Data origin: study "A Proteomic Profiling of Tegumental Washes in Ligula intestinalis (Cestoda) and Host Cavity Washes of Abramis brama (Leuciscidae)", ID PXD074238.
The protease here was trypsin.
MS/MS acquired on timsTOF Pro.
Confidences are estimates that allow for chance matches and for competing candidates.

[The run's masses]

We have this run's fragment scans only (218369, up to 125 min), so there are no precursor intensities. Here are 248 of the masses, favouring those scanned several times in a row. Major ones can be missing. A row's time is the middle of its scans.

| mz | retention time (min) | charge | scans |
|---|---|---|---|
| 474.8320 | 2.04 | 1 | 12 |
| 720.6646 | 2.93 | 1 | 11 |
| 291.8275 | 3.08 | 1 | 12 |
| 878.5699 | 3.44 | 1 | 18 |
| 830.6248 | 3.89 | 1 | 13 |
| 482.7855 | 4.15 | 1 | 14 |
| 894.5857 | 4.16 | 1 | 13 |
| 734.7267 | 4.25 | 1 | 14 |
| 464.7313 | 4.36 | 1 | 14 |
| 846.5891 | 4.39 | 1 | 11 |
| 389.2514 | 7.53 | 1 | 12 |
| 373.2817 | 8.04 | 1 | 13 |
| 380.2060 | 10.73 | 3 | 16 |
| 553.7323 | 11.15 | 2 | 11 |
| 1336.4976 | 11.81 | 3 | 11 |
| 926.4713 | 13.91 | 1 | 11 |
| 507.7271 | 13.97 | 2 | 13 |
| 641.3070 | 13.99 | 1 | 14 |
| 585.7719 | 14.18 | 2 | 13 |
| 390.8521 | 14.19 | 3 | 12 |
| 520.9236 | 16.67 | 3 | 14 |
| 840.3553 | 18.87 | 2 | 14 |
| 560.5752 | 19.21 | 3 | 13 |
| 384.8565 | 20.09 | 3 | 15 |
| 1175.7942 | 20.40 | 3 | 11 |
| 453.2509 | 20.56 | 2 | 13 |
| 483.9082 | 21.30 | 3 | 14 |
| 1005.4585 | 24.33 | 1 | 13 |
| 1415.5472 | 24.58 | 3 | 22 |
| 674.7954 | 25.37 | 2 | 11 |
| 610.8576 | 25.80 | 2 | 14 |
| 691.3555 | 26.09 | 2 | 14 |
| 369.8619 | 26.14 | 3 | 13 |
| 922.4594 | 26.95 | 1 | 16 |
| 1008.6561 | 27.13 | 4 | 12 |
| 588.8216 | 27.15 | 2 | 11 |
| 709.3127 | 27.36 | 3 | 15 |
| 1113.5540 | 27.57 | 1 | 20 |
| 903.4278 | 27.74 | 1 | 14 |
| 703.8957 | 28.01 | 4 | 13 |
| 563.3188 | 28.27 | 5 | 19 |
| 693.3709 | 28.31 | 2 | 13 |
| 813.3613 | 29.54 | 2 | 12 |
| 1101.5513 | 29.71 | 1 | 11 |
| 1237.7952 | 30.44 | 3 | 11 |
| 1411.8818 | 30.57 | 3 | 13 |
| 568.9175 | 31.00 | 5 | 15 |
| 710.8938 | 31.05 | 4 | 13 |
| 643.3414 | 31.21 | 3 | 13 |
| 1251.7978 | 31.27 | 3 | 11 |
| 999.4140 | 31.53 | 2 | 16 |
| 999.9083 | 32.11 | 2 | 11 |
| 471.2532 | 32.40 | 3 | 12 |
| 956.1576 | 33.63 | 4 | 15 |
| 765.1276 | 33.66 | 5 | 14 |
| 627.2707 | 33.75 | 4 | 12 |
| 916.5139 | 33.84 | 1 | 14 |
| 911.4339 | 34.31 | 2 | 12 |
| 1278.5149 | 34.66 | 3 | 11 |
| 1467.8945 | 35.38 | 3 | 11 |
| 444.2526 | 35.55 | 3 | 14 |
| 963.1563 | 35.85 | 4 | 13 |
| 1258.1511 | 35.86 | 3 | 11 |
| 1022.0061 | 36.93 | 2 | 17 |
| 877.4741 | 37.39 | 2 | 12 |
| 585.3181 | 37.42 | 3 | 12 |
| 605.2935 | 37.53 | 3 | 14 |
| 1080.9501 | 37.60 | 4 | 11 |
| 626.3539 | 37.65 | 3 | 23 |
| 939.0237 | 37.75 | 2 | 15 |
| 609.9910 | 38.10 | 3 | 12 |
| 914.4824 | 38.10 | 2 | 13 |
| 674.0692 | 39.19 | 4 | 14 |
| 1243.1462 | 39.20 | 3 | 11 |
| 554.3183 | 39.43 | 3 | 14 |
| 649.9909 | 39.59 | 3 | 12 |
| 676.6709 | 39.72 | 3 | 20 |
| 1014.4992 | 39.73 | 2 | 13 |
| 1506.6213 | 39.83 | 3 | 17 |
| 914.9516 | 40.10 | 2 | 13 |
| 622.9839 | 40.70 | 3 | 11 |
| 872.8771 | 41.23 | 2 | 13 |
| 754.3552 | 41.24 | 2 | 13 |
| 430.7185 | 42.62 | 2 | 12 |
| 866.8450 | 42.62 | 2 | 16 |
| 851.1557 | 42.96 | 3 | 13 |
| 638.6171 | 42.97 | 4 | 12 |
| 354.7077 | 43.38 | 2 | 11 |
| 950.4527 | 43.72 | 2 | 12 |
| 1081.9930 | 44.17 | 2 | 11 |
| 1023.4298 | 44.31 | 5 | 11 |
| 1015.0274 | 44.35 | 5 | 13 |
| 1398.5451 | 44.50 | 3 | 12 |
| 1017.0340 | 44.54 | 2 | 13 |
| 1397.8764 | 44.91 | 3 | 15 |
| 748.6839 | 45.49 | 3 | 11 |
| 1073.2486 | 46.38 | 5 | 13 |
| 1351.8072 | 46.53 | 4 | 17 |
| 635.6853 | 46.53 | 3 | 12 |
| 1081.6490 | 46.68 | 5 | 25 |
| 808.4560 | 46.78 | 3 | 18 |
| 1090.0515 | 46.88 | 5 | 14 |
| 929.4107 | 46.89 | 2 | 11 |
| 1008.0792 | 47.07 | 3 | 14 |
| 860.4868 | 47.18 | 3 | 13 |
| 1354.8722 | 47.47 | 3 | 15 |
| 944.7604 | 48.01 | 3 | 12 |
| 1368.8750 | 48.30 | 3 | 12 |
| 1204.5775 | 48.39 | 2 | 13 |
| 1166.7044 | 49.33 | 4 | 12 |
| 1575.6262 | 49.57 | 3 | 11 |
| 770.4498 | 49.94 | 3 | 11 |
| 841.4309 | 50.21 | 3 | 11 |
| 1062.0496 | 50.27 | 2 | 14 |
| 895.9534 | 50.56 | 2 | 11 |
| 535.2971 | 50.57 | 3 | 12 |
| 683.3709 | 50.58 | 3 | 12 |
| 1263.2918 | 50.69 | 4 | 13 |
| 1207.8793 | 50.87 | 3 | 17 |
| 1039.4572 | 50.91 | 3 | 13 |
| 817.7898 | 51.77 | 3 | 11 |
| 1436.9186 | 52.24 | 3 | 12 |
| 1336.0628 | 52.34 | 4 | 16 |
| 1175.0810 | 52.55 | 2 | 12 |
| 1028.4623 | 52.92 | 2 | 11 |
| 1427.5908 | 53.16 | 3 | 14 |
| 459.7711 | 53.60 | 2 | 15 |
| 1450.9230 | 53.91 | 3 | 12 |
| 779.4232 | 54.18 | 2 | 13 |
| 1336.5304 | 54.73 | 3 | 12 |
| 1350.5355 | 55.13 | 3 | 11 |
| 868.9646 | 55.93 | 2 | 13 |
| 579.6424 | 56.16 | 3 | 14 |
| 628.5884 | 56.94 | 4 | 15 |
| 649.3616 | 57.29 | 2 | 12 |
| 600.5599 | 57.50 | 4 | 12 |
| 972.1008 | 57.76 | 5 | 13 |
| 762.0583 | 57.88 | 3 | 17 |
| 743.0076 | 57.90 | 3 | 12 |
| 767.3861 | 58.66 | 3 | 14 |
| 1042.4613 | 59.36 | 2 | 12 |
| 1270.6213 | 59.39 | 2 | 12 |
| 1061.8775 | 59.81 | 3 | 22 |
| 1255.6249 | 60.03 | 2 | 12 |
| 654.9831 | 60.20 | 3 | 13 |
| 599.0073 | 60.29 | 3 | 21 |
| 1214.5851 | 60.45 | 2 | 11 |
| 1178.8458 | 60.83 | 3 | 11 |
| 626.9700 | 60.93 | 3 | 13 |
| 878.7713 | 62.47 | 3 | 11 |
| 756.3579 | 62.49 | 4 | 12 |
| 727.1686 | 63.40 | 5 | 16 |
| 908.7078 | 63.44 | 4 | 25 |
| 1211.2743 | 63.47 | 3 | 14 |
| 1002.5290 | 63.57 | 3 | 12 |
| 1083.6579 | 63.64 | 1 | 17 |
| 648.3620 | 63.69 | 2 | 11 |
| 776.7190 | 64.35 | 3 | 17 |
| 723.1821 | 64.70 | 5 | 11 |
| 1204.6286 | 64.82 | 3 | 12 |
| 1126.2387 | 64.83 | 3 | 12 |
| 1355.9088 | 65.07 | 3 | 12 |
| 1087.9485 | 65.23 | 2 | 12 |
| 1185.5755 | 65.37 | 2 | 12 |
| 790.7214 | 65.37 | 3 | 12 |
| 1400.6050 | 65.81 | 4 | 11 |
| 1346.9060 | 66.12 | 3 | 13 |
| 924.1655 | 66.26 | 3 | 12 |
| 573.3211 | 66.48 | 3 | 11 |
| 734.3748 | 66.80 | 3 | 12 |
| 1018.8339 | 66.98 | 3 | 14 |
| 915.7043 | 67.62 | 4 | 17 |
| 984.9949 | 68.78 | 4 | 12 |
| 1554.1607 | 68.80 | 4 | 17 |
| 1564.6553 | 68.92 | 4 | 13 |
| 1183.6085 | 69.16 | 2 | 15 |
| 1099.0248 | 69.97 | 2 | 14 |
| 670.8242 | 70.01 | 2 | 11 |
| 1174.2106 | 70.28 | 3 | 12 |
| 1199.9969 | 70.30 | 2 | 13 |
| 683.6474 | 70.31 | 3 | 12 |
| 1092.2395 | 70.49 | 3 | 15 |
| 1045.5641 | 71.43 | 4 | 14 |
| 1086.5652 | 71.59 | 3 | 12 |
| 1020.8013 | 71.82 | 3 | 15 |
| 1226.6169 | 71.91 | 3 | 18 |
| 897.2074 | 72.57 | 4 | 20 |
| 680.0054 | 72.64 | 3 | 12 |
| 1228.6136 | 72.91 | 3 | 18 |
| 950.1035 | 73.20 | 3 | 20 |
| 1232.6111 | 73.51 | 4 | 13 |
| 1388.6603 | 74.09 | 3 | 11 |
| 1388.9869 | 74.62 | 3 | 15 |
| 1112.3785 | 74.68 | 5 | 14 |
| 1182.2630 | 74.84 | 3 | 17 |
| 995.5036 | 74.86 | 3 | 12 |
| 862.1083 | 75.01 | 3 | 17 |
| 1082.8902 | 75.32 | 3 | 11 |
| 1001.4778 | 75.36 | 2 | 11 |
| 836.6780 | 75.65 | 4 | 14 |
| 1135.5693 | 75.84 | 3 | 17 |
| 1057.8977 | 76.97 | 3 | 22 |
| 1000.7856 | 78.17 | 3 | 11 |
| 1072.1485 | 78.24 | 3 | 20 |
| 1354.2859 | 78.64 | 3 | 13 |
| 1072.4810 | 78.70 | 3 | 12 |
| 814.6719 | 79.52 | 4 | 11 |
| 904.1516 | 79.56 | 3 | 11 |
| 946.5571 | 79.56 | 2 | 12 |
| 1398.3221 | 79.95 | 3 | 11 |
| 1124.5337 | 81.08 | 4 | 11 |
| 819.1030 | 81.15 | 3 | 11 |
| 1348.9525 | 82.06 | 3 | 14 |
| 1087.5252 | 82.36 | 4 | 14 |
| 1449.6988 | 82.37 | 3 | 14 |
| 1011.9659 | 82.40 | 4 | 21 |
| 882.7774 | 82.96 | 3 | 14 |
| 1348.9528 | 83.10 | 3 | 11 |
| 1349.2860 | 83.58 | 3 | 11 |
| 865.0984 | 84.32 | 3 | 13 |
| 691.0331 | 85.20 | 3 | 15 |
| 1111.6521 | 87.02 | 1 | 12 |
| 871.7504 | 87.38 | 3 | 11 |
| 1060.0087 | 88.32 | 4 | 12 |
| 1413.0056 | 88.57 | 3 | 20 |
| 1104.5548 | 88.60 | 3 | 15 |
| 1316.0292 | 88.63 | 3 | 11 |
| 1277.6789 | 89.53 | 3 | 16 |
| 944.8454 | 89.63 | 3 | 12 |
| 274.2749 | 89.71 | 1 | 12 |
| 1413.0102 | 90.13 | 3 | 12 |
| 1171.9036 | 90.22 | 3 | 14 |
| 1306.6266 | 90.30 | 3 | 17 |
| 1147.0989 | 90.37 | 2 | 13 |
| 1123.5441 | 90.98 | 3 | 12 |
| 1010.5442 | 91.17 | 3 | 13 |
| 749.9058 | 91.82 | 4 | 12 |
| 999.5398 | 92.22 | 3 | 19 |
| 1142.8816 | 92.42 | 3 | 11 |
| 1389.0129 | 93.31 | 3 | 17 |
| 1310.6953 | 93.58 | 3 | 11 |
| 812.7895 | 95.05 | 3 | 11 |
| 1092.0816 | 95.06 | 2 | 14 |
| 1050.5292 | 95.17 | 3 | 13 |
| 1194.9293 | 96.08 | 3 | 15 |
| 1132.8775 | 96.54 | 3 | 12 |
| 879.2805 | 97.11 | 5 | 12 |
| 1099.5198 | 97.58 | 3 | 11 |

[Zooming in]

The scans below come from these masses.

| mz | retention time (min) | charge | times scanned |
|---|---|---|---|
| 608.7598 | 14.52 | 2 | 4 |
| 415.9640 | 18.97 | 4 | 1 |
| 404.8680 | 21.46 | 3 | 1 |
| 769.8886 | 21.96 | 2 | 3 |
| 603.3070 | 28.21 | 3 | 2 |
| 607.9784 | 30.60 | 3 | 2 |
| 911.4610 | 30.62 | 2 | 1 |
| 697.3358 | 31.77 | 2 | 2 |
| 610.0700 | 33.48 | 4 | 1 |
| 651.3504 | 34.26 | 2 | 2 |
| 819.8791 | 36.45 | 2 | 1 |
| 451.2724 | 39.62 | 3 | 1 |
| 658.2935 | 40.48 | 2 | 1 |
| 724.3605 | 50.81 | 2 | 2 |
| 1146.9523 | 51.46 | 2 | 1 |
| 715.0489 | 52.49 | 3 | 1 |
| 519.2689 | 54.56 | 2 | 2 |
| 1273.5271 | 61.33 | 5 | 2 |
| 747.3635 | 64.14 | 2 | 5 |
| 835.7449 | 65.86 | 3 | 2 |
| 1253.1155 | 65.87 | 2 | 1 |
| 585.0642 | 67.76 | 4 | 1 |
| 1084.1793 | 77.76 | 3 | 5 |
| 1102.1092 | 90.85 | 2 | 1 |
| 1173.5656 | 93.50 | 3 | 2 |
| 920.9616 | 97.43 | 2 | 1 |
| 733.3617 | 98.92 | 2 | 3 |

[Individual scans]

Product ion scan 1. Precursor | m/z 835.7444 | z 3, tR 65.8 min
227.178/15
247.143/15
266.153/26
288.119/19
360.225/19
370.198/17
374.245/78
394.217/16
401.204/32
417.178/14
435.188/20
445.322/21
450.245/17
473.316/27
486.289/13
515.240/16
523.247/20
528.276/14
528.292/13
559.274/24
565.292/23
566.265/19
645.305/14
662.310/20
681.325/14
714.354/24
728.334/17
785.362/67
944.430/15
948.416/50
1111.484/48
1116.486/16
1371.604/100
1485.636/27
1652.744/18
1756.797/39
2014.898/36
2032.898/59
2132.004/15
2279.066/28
Match: ILFVFESALNPGNEEMGEHLMK (very likely, 85%) or IIFVFESALNPGNEEMGEHMIK (long shot, 5%)
More than one sequence is compatible with the scan.
Interpreted peaks under the best match: y4 528.29, y6 714.35, y12 1371.60, y13 1485.64, y16 1756.80, y18 2032.90, y19 2132.00, y20 2279.07, b2 227.18, b3 374.25, b4 473.32, y15-NH3 1652.74, y18-H2O 2014.90, FV internal 247.14, ESA internal 288.12, LFV internal 360.23, ESAL internal 401.20, FESA internal 435.19

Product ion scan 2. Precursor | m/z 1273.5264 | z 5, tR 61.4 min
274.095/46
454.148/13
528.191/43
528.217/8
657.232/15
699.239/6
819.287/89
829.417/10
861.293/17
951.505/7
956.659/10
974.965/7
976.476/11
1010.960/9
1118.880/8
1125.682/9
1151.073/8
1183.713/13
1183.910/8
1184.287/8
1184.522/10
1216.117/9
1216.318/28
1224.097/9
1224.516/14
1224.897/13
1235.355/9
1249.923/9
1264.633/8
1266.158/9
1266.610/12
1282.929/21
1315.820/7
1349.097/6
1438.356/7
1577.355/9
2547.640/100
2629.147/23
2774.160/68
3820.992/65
Match: no peptide assigned

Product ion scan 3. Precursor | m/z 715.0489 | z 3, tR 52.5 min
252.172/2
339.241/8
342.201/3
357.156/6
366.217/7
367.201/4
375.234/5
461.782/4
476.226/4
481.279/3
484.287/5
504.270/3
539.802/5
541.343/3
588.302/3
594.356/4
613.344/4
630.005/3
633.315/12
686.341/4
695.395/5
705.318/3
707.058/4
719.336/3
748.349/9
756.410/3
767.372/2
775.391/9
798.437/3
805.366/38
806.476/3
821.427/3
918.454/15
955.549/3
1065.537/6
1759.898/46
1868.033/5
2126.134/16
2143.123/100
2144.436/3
Match: [+27.9949]-NLKPIKPMQFLGDEETVR (very likely, 85%)
Interpreted peaks: y3 375.23, y4 504.27, y5 633.32, y6 748.35, y7 805.37, y8 918.45, y9 1065.54, y13^2+ 775.39, y15 1759.90, y16^3+ 630.01, b4 481.28, b5 594.36, b9^2+ 539.80, b10^2+ 613.34, b3-H2O 366.22, b3-NH3 367.20, prec 2143.12, PMQ internal 357.16

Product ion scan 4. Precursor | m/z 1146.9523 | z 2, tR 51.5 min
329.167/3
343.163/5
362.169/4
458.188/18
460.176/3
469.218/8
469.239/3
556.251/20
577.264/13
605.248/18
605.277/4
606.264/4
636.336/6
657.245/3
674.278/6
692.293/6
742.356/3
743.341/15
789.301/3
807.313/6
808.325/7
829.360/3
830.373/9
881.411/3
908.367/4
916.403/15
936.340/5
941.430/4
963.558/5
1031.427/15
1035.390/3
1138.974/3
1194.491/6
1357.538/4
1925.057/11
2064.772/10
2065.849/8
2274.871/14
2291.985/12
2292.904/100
Match: VENDFTDDYYDSSWSYMR (near certain, 99%)
Interpreted peaks: y3 469.22, y4 556.25, y6 829.36, y7 916.40, y8 1031.43, y9 1194.49, y10 1357.54, y16 2064.77, b3 343.16, b4 458.19, b5 605.25, b8 936.34

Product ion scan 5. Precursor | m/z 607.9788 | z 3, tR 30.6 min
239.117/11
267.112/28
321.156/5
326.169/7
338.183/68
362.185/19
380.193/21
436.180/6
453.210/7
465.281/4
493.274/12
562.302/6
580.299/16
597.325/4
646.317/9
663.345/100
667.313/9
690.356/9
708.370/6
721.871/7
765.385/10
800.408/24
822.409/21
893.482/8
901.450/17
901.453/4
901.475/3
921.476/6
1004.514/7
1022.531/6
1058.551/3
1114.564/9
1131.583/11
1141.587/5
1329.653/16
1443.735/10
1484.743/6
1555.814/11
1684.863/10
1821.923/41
Match: unknown

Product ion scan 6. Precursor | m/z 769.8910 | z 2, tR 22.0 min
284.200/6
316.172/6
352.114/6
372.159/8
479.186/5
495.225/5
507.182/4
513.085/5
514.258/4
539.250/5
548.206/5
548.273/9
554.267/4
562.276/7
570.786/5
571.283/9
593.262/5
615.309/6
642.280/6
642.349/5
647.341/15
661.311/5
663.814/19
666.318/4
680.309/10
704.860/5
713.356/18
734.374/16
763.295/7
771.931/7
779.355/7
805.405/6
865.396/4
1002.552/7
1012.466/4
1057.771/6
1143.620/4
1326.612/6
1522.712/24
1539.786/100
Match: IVADKDYSVTANS[+27.9949]K (toss-up, 60%) or IVADKDYSVT[+27.9949]ANSK (long shot, 30%)
Localization is not certain.
Interpreted peaks under the best match: y5 548.27, y6 647.34, y7 734.37, y9 1012.47, y10^2+ 570.79, y12 1326.61, y12^2+ 663.81, y13^2+ 713.36, b3 284.20, b6 642.35, b7 805.41, y10-NH3^2+ 562.28

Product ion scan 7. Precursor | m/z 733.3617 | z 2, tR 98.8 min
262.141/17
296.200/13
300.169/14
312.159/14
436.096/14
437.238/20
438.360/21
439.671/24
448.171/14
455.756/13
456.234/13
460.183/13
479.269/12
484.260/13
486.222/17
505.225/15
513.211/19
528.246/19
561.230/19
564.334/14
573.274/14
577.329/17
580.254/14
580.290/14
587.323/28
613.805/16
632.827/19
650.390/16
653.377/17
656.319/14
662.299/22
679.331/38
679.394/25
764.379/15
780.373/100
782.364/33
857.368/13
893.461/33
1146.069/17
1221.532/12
Match: LLADC[+57.0215]ITVC[+57.0215]AAMK (very likely, 90%)
Interpreted peaks: y5 580.25, y6 679.33, y7 780.37, y8 893.46, b5 573.27, y6-NH3 662.30, y11-H2O 1221.53

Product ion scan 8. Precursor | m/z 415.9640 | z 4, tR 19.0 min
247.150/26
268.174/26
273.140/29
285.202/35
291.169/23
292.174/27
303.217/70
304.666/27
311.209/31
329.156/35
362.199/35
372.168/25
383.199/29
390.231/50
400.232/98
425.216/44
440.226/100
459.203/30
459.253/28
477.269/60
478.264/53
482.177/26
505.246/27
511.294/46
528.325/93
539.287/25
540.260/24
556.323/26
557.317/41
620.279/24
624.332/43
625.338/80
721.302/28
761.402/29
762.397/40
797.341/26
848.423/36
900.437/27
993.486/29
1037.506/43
Match: KRN[+0.9840]GVC[+57.0215]PSHFSVGSK (very likely, 90%)
Interpreted peaks: y3 291.17, y4 390.23, y5 477.27, y6 624.33, y7 761.40, y8 848.42, b2 285.20, b3 400.23, b5 556.32, b8 900.44, b9 1037.51, y5-H2O 459.25, b2-NH3 268.17, b3-NH3 383.20, b4-NH3 440.23, b5-NH3 539.29, a5 528.33, RN[+0.9840]G internal 329.16, SHF internal 372.17, SHFS internal 459.20

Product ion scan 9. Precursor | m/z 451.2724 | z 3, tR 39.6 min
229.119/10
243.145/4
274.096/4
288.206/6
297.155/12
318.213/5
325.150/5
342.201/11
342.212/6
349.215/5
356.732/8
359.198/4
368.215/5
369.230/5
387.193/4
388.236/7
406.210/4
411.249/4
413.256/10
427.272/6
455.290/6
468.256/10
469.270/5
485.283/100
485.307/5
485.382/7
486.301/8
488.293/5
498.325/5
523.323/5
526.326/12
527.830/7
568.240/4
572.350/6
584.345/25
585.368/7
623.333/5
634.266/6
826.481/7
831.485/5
Match: DLLLANKVPAAAR (near certain, 99%)
Interpreted peaks: y4 388.24, y5 485.28, y5^2+ 243.15, y6 584.35, y7^2+ 356.73, y8 826.48, b2 229.12, b3 342.20, b4 455.29, b5 526.33, y5-NH3 468.26, b6-NH3 623.33, a5 498.33, NKV internal 342.21

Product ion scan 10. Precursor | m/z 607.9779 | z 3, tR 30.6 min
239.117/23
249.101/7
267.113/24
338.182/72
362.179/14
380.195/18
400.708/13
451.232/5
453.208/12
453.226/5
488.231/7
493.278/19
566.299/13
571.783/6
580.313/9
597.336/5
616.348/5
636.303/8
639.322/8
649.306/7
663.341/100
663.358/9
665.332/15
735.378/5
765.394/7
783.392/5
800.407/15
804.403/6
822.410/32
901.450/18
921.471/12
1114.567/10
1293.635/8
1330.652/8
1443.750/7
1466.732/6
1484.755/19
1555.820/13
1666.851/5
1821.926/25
Match: no confident match

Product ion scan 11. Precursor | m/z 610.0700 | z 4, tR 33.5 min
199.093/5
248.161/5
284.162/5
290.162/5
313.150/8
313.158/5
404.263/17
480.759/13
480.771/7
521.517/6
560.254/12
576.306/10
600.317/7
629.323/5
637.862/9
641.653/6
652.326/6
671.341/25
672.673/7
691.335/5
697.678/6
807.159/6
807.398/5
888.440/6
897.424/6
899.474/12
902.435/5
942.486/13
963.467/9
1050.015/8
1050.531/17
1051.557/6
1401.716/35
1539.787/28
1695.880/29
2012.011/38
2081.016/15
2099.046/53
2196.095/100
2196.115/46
Match: AAVPSGASTGVHEALELRDGDKTR (very likely, 90%)
Interpreted peaks: y3 404.26, y5 576.31, y6 691.34, y8^2+ 480.77, y13 1539.79, y15 1695.88, y17^2+ 942.49, y18^3+ 652.33, y19 2012.01, y19^3+ 671.34, y20 2099.05, y20^2+ 1050.02, y21 2196.10, y20-H2O 2081.02, VPS internal 284.16, PSGA internal 313.15

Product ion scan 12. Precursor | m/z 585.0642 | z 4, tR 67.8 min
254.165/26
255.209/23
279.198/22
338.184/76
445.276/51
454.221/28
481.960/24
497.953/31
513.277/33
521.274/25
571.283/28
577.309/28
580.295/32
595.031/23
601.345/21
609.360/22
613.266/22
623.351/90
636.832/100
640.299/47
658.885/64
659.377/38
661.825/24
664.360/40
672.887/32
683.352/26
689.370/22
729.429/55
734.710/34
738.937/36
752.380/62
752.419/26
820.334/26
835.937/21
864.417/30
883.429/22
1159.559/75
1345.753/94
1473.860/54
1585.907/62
Match: RPWILASLHNGVIQLWDYR (very likely, 90%)
Interpreted peaks: y2 338.18, y5 752.38, b2 254.17, b11^2+ 623.35, b12^2+ 672.89, b13^2+ 729.43, b14 1585.91

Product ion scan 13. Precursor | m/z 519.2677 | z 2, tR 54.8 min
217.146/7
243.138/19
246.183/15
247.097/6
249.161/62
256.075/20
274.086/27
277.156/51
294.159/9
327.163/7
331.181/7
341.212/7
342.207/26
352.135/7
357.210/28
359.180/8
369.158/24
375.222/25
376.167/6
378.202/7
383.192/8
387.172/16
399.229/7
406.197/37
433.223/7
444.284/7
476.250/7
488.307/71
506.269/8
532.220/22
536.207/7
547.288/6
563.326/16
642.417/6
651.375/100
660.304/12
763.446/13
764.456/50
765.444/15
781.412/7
Match: [+27.9949]-NMLYLEVK (very likely, 85%)
Interpreted peaks: y2 246.18, y3 375.22, y4 488.31, y5 651.38, y6 764.46, b2 274.09, b3 387.17, y3-H2O 357.21, b2-H2O 256.08, b3-H2O 369.16, b4-H2O 532.22, a3 359.18, LY-CO internal 249.16, LY internal 277.16, YLE internal 406.20

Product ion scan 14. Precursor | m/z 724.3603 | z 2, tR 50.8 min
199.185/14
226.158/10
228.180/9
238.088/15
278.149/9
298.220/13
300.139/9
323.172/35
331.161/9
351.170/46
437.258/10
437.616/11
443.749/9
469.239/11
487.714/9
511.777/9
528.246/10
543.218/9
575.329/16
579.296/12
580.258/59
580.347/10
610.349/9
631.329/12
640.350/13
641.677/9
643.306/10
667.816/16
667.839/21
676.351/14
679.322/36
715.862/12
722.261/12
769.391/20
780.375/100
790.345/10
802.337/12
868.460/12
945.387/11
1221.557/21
Compared with scan 7, the neutral mass is about 18.00 Da lighter. Recurring here: that scan's y5, y6 and y7.
Match: LLAD[-18.0106]C[+57.0215]ITVC[+57.0215]AAMK (very likely, 85%)
Interpreted peaks: y5 580.26, y6 679.32, y7 780.38, y12^2+ 667.82, b7 769.39, b8 868.46

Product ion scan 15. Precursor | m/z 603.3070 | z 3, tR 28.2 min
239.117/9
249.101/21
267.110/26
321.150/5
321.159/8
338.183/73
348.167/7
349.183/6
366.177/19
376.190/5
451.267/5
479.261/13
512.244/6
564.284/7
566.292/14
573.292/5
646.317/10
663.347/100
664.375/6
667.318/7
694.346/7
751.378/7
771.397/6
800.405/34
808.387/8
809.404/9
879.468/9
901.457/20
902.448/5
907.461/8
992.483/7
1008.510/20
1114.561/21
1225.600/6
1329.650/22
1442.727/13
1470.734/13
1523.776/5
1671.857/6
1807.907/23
Match: HEVISQGGVTHPIDYR (near certain, 99%)
Interpreted peaks: y2 338.18, y5 663.35, y6 800.41, y7 901.46, y10 1114.56, y12 1329.65, y13 1442.73, y14^2+ 771.40, b2 267.11, b3 366.18, b4 479.26, b5 566.29, b6 694.35, b7 751.38, b7^2+ 376.19, b8 808.39, b9 907.46, b10 1008.51, b11^2+ 573.29, b14 1470.73, y2-NH3 321.16, y5-NH3 646.32, y14-H2O 1523.78, b2-H2O 249.10, b3-H2O 348.17, b11-H2O^2+ 564.28, b12-NH3 1225.60, a2 239.12, a4 451.27, a9 879.47, prec 1807.91

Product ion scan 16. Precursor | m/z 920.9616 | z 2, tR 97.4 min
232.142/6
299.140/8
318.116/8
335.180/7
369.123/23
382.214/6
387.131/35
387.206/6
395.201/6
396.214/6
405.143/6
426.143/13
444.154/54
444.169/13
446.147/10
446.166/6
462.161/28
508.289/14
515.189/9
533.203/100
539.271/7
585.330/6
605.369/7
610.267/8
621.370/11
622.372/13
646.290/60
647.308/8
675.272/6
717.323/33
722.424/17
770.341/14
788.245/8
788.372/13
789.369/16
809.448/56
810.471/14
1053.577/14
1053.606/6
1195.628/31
Match: SM[+15.9949]T[-18.0106]SGAIAAMLSTILYGR (toss-up, 40%) or S[-18.0106]M[+15.9949]TSGAIAAMLSTILYGR (long shot, 30%) or SM[+15.9949]TS[-18.0106]GAIAAMLSTILYGR (long shot, 20%)
Localization is not certain.
Interpreted peaks under the best match: y2 232.14, y3 395.20, y4 508.29, y5 621.37, y6 722.42, y7 809.45, y9 1053.58, y11 1195.63, b3 318.12, b4 405.14, b5 462.16, b6 533.20, b7 646.29, b8 717.32, b9 788.37, b4-H2O 387.13, b5-H2O 444.15, b6-H2O 515.19, b9-H2O 770.34, IAAM internal 387.21

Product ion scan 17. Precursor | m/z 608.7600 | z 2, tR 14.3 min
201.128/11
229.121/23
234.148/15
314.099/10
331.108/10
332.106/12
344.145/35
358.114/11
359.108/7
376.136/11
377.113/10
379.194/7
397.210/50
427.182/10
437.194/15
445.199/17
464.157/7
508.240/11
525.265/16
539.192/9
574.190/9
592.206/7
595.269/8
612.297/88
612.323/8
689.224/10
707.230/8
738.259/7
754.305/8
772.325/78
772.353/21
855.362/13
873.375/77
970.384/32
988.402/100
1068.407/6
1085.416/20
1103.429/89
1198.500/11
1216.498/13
Match: LDDTC[+57.0215]SQYSK (near certain, 99%)
Interpreted peaks: y2 234.15, y3 397.21, y4 525.27, y5 612.30, y6 772.33, y7 873.38, y7^2+ 437.19, y8 988.40, y9 1103.43, b2 229.12, b3 344.15, b4 445.20, y3-H2O 379.19, y4-NH3 508.24, y5-NH3 595.27, y6-H2O 754.31, y7-H2O 855.36, y8-H2O 970.38, y9-H2O 1085.42, b4-H2O 427.18, DDT-H2O internal 314.10, DDT internal 332.11, DTC[+57.0215] internal 377.11, C[+57.0215]SQY internal 539.19

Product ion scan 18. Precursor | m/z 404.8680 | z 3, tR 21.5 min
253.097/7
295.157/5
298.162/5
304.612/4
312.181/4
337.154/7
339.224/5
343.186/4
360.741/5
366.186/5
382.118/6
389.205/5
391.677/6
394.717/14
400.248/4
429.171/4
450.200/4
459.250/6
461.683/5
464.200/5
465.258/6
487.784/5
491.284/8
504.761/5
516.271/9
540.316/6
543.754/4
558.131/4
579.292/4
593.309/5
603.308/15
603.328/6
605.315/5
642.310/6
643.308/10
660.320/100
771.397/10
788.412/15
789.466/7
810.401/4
Match: GFGYKGSGFHR (near certain, 99%)
Interpreted peaks: y2 312.18, y3 459.25, y4 516.27, y5 603.31, y6 660.32, y7 788.41, y7^2+ 394.72, y9^2+ 504.76, y2-NH3 295.16, y6-H2O 642.31, y6-NH3 643.31, y7-NH3 771.40

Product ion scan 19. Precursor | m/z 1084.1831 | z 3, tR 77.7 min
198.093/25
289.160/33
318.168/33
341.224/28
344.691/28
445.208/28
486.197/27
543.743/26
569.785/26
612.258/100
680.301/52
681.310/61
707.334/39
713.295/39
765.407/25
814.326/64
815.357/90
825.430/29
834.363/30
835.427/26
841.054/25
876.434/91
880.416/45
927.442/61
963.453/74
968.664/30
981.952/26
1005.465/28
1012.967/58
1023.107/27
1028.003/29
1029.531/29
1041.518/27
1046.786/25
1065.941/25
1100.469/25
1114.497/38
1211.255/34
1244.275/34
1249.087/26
Match: LFC[+57.0215]TASPVSPATFLESC[+57.0215]GVADLITTC[+57.0215]YGGR (very likely, 90%)
Interpreted peaks: y3 289.16, y5 612.26, y6 713.30, y8 927.44, y15^2+ 815.36, b6 680.30, b8 876.43, b9 963.45

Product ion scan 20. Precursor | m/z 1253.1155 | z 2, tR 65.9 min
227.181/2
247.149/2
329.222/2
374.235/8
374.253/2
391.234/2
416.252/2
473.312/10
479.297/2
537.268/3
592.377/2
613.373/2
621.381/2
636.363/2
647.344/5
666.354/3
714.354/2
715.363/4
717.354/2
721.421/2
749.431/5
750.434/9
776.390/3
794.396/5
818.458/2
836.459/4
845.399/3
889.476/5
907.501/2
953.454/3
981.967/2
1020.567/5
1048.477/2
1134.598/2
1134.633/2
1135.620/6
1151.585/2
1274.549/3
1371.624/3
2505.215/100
The same neutral mass as scan 1, at another charge and at about the same time. Recurring here: scan 1's b4, y6 and y12.
Match: ILFVFESALNPGNEEMGEHLMK (very likely, 85%) or IIFVFESALNPGNEEMGEHMIK (long shot, 5%)
More than one sequence is compatible with the scan.
Interpreted peaks under the best match: y3 391.23, y6 714.35, y7 845.40, y11 1274.55, y12 1371.62, b4 473.31, b6 749.43, b7 836.46, b8 907.50, b9 1020.57, b10 1134.63, b7-H2O 818.46, b8-H2O 889.48, prec 2505.22

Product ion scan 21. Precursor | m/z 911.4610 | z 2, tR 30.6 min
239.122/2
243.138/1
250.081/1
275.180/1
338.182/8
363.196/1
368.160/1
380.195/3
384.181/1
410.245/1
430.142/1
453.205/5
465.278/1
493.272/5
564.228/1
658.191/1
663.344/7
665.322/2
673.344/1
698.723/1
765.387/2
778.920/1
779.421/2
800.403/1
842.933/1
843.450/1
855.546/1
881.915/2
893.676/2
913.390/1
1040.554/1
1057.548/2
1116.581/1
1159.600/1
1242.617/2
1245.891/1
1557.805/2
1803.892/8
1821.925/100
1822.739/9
Against scan 15, this peptide measures about 14.01 Da heavier. Recurring here: scan 15's y2, y5 and y6. Shifted by that mass: that scan's b3 to 380.20, b4 to 493.27, b7 to 765.39.
Match: HE[+14.0157]VISQGGVTHPIDYR (likely, 80%)
Interpreted peaks: y2 338.18, y3 453.21, y5 663.34, y6 800.40, y9 1057.55, y11 1242.62, y12^2+ 665.32, y15^2+ 842.93, b3 380.20, b4 493.27, b7 765.39, b11 1159.60, a4 465.28, prec 1821.93

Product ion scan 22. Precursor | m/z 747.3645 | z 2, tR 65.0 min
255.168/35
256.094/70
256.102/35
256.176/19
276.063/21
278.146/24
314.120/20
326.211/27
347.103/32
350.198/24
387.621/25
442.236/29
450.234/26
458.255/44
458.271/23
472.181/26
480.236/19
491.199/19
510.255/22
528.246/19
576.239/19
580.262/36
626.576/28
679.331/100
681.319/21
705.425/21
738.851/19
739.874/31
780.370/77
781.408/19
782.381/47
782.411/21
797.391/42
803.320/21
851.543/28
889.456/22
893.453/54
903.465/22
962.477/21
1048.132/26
Against scan 7, this peptide measures about 28.01 Da heavier. The peaks in common include scan 7's y5, y6, y7 and y8.
Match: [+27.9949]-LLADC[+57.0215]ITVC[+57.0215]AAMK (very likely, 85%)
Interpreted peaks: y5 580.26, y6 679.33, y7 780.37, y8 893.45, b2 255.17, b3 326.21, y10-NH3^2+ 576.24, b7-H2O 797.39, prec-NH3^2+ 738.85, ADC[+57.0215] internal 347.10

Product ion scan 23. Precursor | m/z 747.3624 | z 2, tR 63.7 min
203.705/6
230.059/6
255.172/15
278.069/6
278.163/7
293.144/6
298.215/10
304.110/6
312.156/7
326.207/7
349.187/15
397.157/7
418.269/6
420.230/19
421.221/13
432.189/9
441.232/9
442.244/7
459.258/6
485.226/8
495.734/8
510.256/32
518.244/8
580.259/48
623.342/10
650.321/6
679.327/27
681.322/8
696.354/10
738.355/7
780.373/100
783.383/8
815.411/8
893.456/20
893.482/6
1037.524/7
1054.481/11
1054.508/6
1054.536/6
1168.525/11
Same precursor as scan 22. The peaks in common include scan 22's b2, b3, y5, y6, y7 and y8.
Match: [+27.9949]-LLADC[+57.0215]ITVC[+57.0215]AAMK (very likely, 90%)
Interpreted peaks: y3 349.19, y4 420.23, y5 580.26, y6 679.33, y7 780.37, y8 893.46, y10 1168.53, b2 255.17, b3 326.21, b4 441.23, b7 815.41, y9-H2O^2+ 518.24, a3 298.22, prec-H2O^2+ 738.36, TVC[+57.0215]A internal 432.19

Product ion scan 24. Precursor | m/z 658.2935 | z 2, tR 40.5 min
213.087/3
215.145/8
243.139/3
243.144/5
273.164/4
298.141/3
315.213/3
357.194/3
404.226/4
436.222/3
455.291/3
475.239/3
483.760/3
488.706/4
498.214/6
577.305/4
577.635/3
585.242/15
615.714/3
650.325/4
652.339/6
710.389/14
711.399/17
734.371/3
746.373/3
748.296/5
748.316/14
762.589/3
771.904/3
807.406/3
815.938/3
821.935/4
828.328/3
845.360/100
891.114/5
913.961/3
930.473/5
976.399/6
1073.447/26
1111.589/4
Match: EIPMPYSC[+57.0215]YR (near certain, 99%)
Interpreted peaks: y3 498.21, y4 585.24, y5 748.32, y6 845.36, y7 976.40, y7^2+ 488.71, y8 1073.45, b2 243.14, y6-NH3 828.33

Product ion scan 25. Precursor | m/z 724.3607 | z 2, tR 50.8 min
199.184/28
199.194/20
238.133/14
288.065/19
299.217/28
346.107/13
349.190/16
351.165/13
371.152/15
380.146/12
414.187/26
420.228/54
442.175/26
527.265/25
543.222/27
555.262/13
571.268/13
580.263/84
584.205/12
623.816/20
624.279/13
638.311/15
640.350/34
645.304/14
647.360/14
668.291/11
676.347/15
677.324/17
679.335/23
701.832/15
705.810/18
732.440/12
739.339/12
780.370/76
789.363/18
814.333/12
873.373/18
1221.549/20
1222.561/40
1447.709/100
The same precursor as scan 14 and at about the same time. The peaks in common include that scan's y5, y6 and y7.
Match: LLAD[-18.0106]C[+57.0215]ITVC[+57.0215]AAMK (very likely, 85%)
Interpreted peaks: y3 349.19, y4 420.23, y5 580.26, y6 679.34, y7 780.37, y11 1221.55, b5 555.26, a2 199.18, a5 527.27, prec 1447.71, LAD[-18.0106]C[+57.0215] internal 442.18

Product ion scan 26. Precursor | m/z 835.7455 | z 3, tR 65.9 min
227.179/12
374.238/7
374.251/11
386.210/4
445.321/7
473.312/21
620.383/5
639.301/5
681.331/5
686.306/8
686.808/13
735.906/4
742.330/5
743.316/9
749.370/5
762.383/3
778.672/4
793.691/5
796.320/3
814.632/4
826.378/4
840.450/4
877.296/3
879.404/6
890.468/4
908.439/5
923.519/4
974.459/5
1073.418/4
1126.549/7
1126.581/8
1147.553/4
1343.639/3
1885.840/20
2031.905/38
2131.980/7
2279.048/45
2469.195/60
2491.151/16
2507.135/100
Same precursor as scan 1 and at about the same time. Shared peaks include scan 1's b2, b3, b4, y19 and y20.
Match: ILFVFESALNPGNEEMGEHLMK (very likely, 85%)
Interpreted peaks: y8 974.46, y12^2+ 686.31, y13^2+ 743.32, y17 1885.84, y19 2131.98, y20 2279.05, b2 227.18, b3 374.24, b4 473.31, b5 620.38, y15-H2O^2+ 826.38, a4 445.32, y12^2+ iso1 686.81

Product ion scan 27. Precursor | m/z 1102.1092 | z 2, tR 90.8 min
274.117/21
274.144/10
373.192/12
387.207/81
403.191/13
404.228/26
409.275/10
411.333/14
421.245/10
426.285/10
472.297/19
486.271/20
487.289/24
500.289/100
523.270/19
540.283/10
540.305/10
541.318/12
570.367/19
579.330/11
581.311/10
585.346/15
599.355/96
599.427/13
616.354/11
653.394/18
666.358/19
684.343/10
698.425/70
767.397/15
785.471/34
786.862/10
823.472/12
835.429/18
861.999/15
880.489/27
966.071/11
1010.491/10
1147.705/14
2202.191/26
Match: C[+57.0215]ILLVVSNPVDILTYVAWK (near certain, 99%)
Interpreted peaks: y3 404.23, y5 666.36, y6 767.40, y7 880.49, b2 274.12, b3 387.21, b4 500.29, b5 599.36, b6 698.43, y4-NH3 486.27, a4 472.30

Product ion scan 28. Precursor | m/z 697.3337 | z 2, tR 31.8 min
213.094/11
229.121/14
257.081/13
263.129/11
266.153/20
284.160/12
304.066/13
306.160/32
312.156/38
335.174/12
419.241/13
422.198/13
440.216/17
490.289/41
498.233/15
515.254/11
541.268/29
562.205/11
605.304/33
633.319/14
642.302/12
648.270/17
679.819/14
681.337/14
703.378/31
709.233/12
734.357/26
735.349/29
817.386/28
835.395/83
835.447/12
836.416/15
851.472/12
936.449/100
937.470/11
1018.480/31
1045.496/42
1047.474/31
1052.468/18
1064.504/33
Match: ETVQTTEDAIMR (near certain, 99%)
Interpreted peaks: y2 306.16, y3 419.24, y4 490.29, y5 605.30, y6 734.36, y7 835.40, y8 936.45, y9 1064.50, y7-H2O 817.39, y9-NH3 1047.47, b3-H2O 312.16, b4-H2O 440.22, b5-H2O 541.27, b6-H2O 642.30

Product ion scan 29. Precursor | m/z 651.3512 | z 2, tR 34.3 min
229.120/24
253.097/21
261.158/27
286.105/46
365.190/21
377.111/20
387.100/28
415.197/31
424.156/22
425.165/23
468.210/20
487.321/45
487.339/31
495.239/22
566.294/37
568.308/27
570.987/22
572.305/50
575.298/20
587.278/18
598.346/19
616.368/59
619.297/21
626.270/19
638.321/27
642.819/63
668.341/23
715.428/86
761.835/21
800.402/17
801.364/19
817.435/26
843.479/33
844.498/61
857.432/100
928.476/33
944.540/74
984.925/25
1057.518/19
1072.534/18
Match: VEETQVELLNK (near certain, 99%)
Interpreted peaks: y2 261.16, y4 487.32, y5 616.37, y6 715.43, y7 843.48, y8 944.54, b2 229.12, b5 587.28, b8 928.48, y5-H2O 598.35

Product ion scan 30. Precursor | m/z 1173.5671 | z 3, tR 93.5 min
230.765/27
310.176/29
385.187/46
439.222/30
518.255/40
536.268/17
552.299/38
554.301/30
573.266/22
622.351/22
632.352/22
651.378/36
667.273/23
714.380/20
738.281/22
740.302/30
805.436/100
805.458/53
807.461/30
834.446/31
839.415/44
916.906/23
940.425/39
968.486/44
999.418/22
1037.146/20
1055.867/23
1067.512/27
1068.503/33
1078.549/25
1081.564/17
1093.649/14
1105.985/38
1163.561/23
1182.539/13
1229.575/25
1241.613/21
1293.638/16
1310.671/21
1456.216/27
Match: STFLSLMTSTASEAASYEFTTLTC[+57.0215]IPGVIEYK (very likely, 90%)
Interpreted peaks: y2 310.18, y3 439.22, y4 552.30, y5 651.38, y7 805.44, y9 1078.55, b5 536.27, b9 968.49, b5-H2O 518.26

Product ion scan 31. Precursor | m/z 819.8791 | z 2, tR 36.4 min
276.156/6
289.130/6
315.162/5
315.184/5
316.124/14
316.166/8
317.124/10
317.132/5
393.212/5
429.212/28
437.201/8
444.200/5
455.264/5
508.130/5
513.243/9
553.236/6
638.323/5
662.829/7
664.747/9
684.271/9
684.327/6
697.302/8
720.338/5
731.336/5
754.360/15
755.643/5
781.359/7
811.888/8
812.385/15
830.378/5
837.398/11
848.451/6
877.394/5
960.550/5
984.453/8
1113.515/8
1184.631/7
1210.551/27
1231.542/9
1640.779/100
Match: NSNLPEFGDSVSSASK (very likely, 90%)
Interpreted peaks: y9 837.40, y10 984.45, y11 1113.52, y12 1210.55, b3 316.12, b4 429.21, y15-NH3^2+ 754.36

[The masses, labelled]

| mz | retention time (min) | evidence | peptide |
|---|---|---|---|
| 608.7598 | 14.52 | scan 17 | LDDTC[+57.0215]SQYSK |
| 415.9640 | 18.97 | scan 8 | KRN[+0.9840]GVC[+57.0215]PSHFSVGSK |
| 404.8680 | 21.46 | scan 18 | GFGYKGSGFHR |
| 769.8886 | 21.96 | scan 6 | IVADKDYSVTANS[+27.9949]K (site uncertain) |
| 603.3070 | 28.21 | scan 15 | HEVISQGGVTHPIDYR |
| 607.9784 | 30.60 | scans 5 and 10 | unassigned |
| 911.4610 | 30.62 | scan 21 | HE[+14.0157]VISQGGVTHPIDYR (uncertain) |
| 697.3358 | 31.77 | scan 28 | ETVQTTEDAIMR |
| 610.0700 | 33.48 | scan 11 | AAVPSGASTGVHEALELRDGDKTR |
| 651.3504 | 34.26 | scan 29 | VEETQVELLNK |
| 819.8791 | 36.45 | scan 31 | NSNLPEFGDSVSSASK |
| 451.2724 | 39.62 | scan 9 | DLLLANKVPAAAR |
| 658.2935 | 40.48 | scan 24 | EIPMPYSC[+57.0215]YR |
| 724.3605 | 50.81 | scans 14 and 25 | LLAD[-18.0106]C[+57.0215]ITVC[+57.0215]AAMK |
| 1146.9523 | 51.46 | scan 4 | VENDFTDDYYDSSWSYMR |
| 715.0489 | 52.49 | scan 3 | [+27.9949]-NLKPIKPMQFLGDEETVR |
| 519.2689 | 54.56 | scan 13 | [+27.9949]-NMLYLEVK |
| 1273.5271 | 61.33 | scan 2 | unassigned |
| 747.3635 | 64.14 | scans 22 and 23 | [+27.9949]-LLADC[+57.0215]ITVC[+57.0215]AAMK |
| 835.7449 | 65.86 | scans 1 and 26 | ILFVFESALNPGNEEMGEHLMK |
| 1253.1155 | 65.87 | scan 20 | ILFVFESALNPGNEEMGEHLMK |
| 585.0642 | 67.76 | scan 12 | RPWILASLHNGVIQLWDYR |
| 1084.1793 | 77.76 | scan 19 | LFC[+57.0215]TASPVSPATFLESC[+57.0215]GVADLITTC[+57.0215]YGGR |
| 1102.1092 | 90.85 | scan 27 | C[+57.0215]ILLVVSNPVDILTYVAWK |
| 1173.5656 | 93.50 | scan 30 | STFLSLMTSTASEAASYEFTTLTC[+57.0215]IPGVIEYK |
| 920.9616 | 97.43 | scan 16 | SM[+15.9949]T[-18.0106]SGAIAAMLSTILYGR (site uncertain) |
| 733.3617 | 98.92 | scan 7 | LLADC[+57.0215]ITVC[+57.0215]AAMK |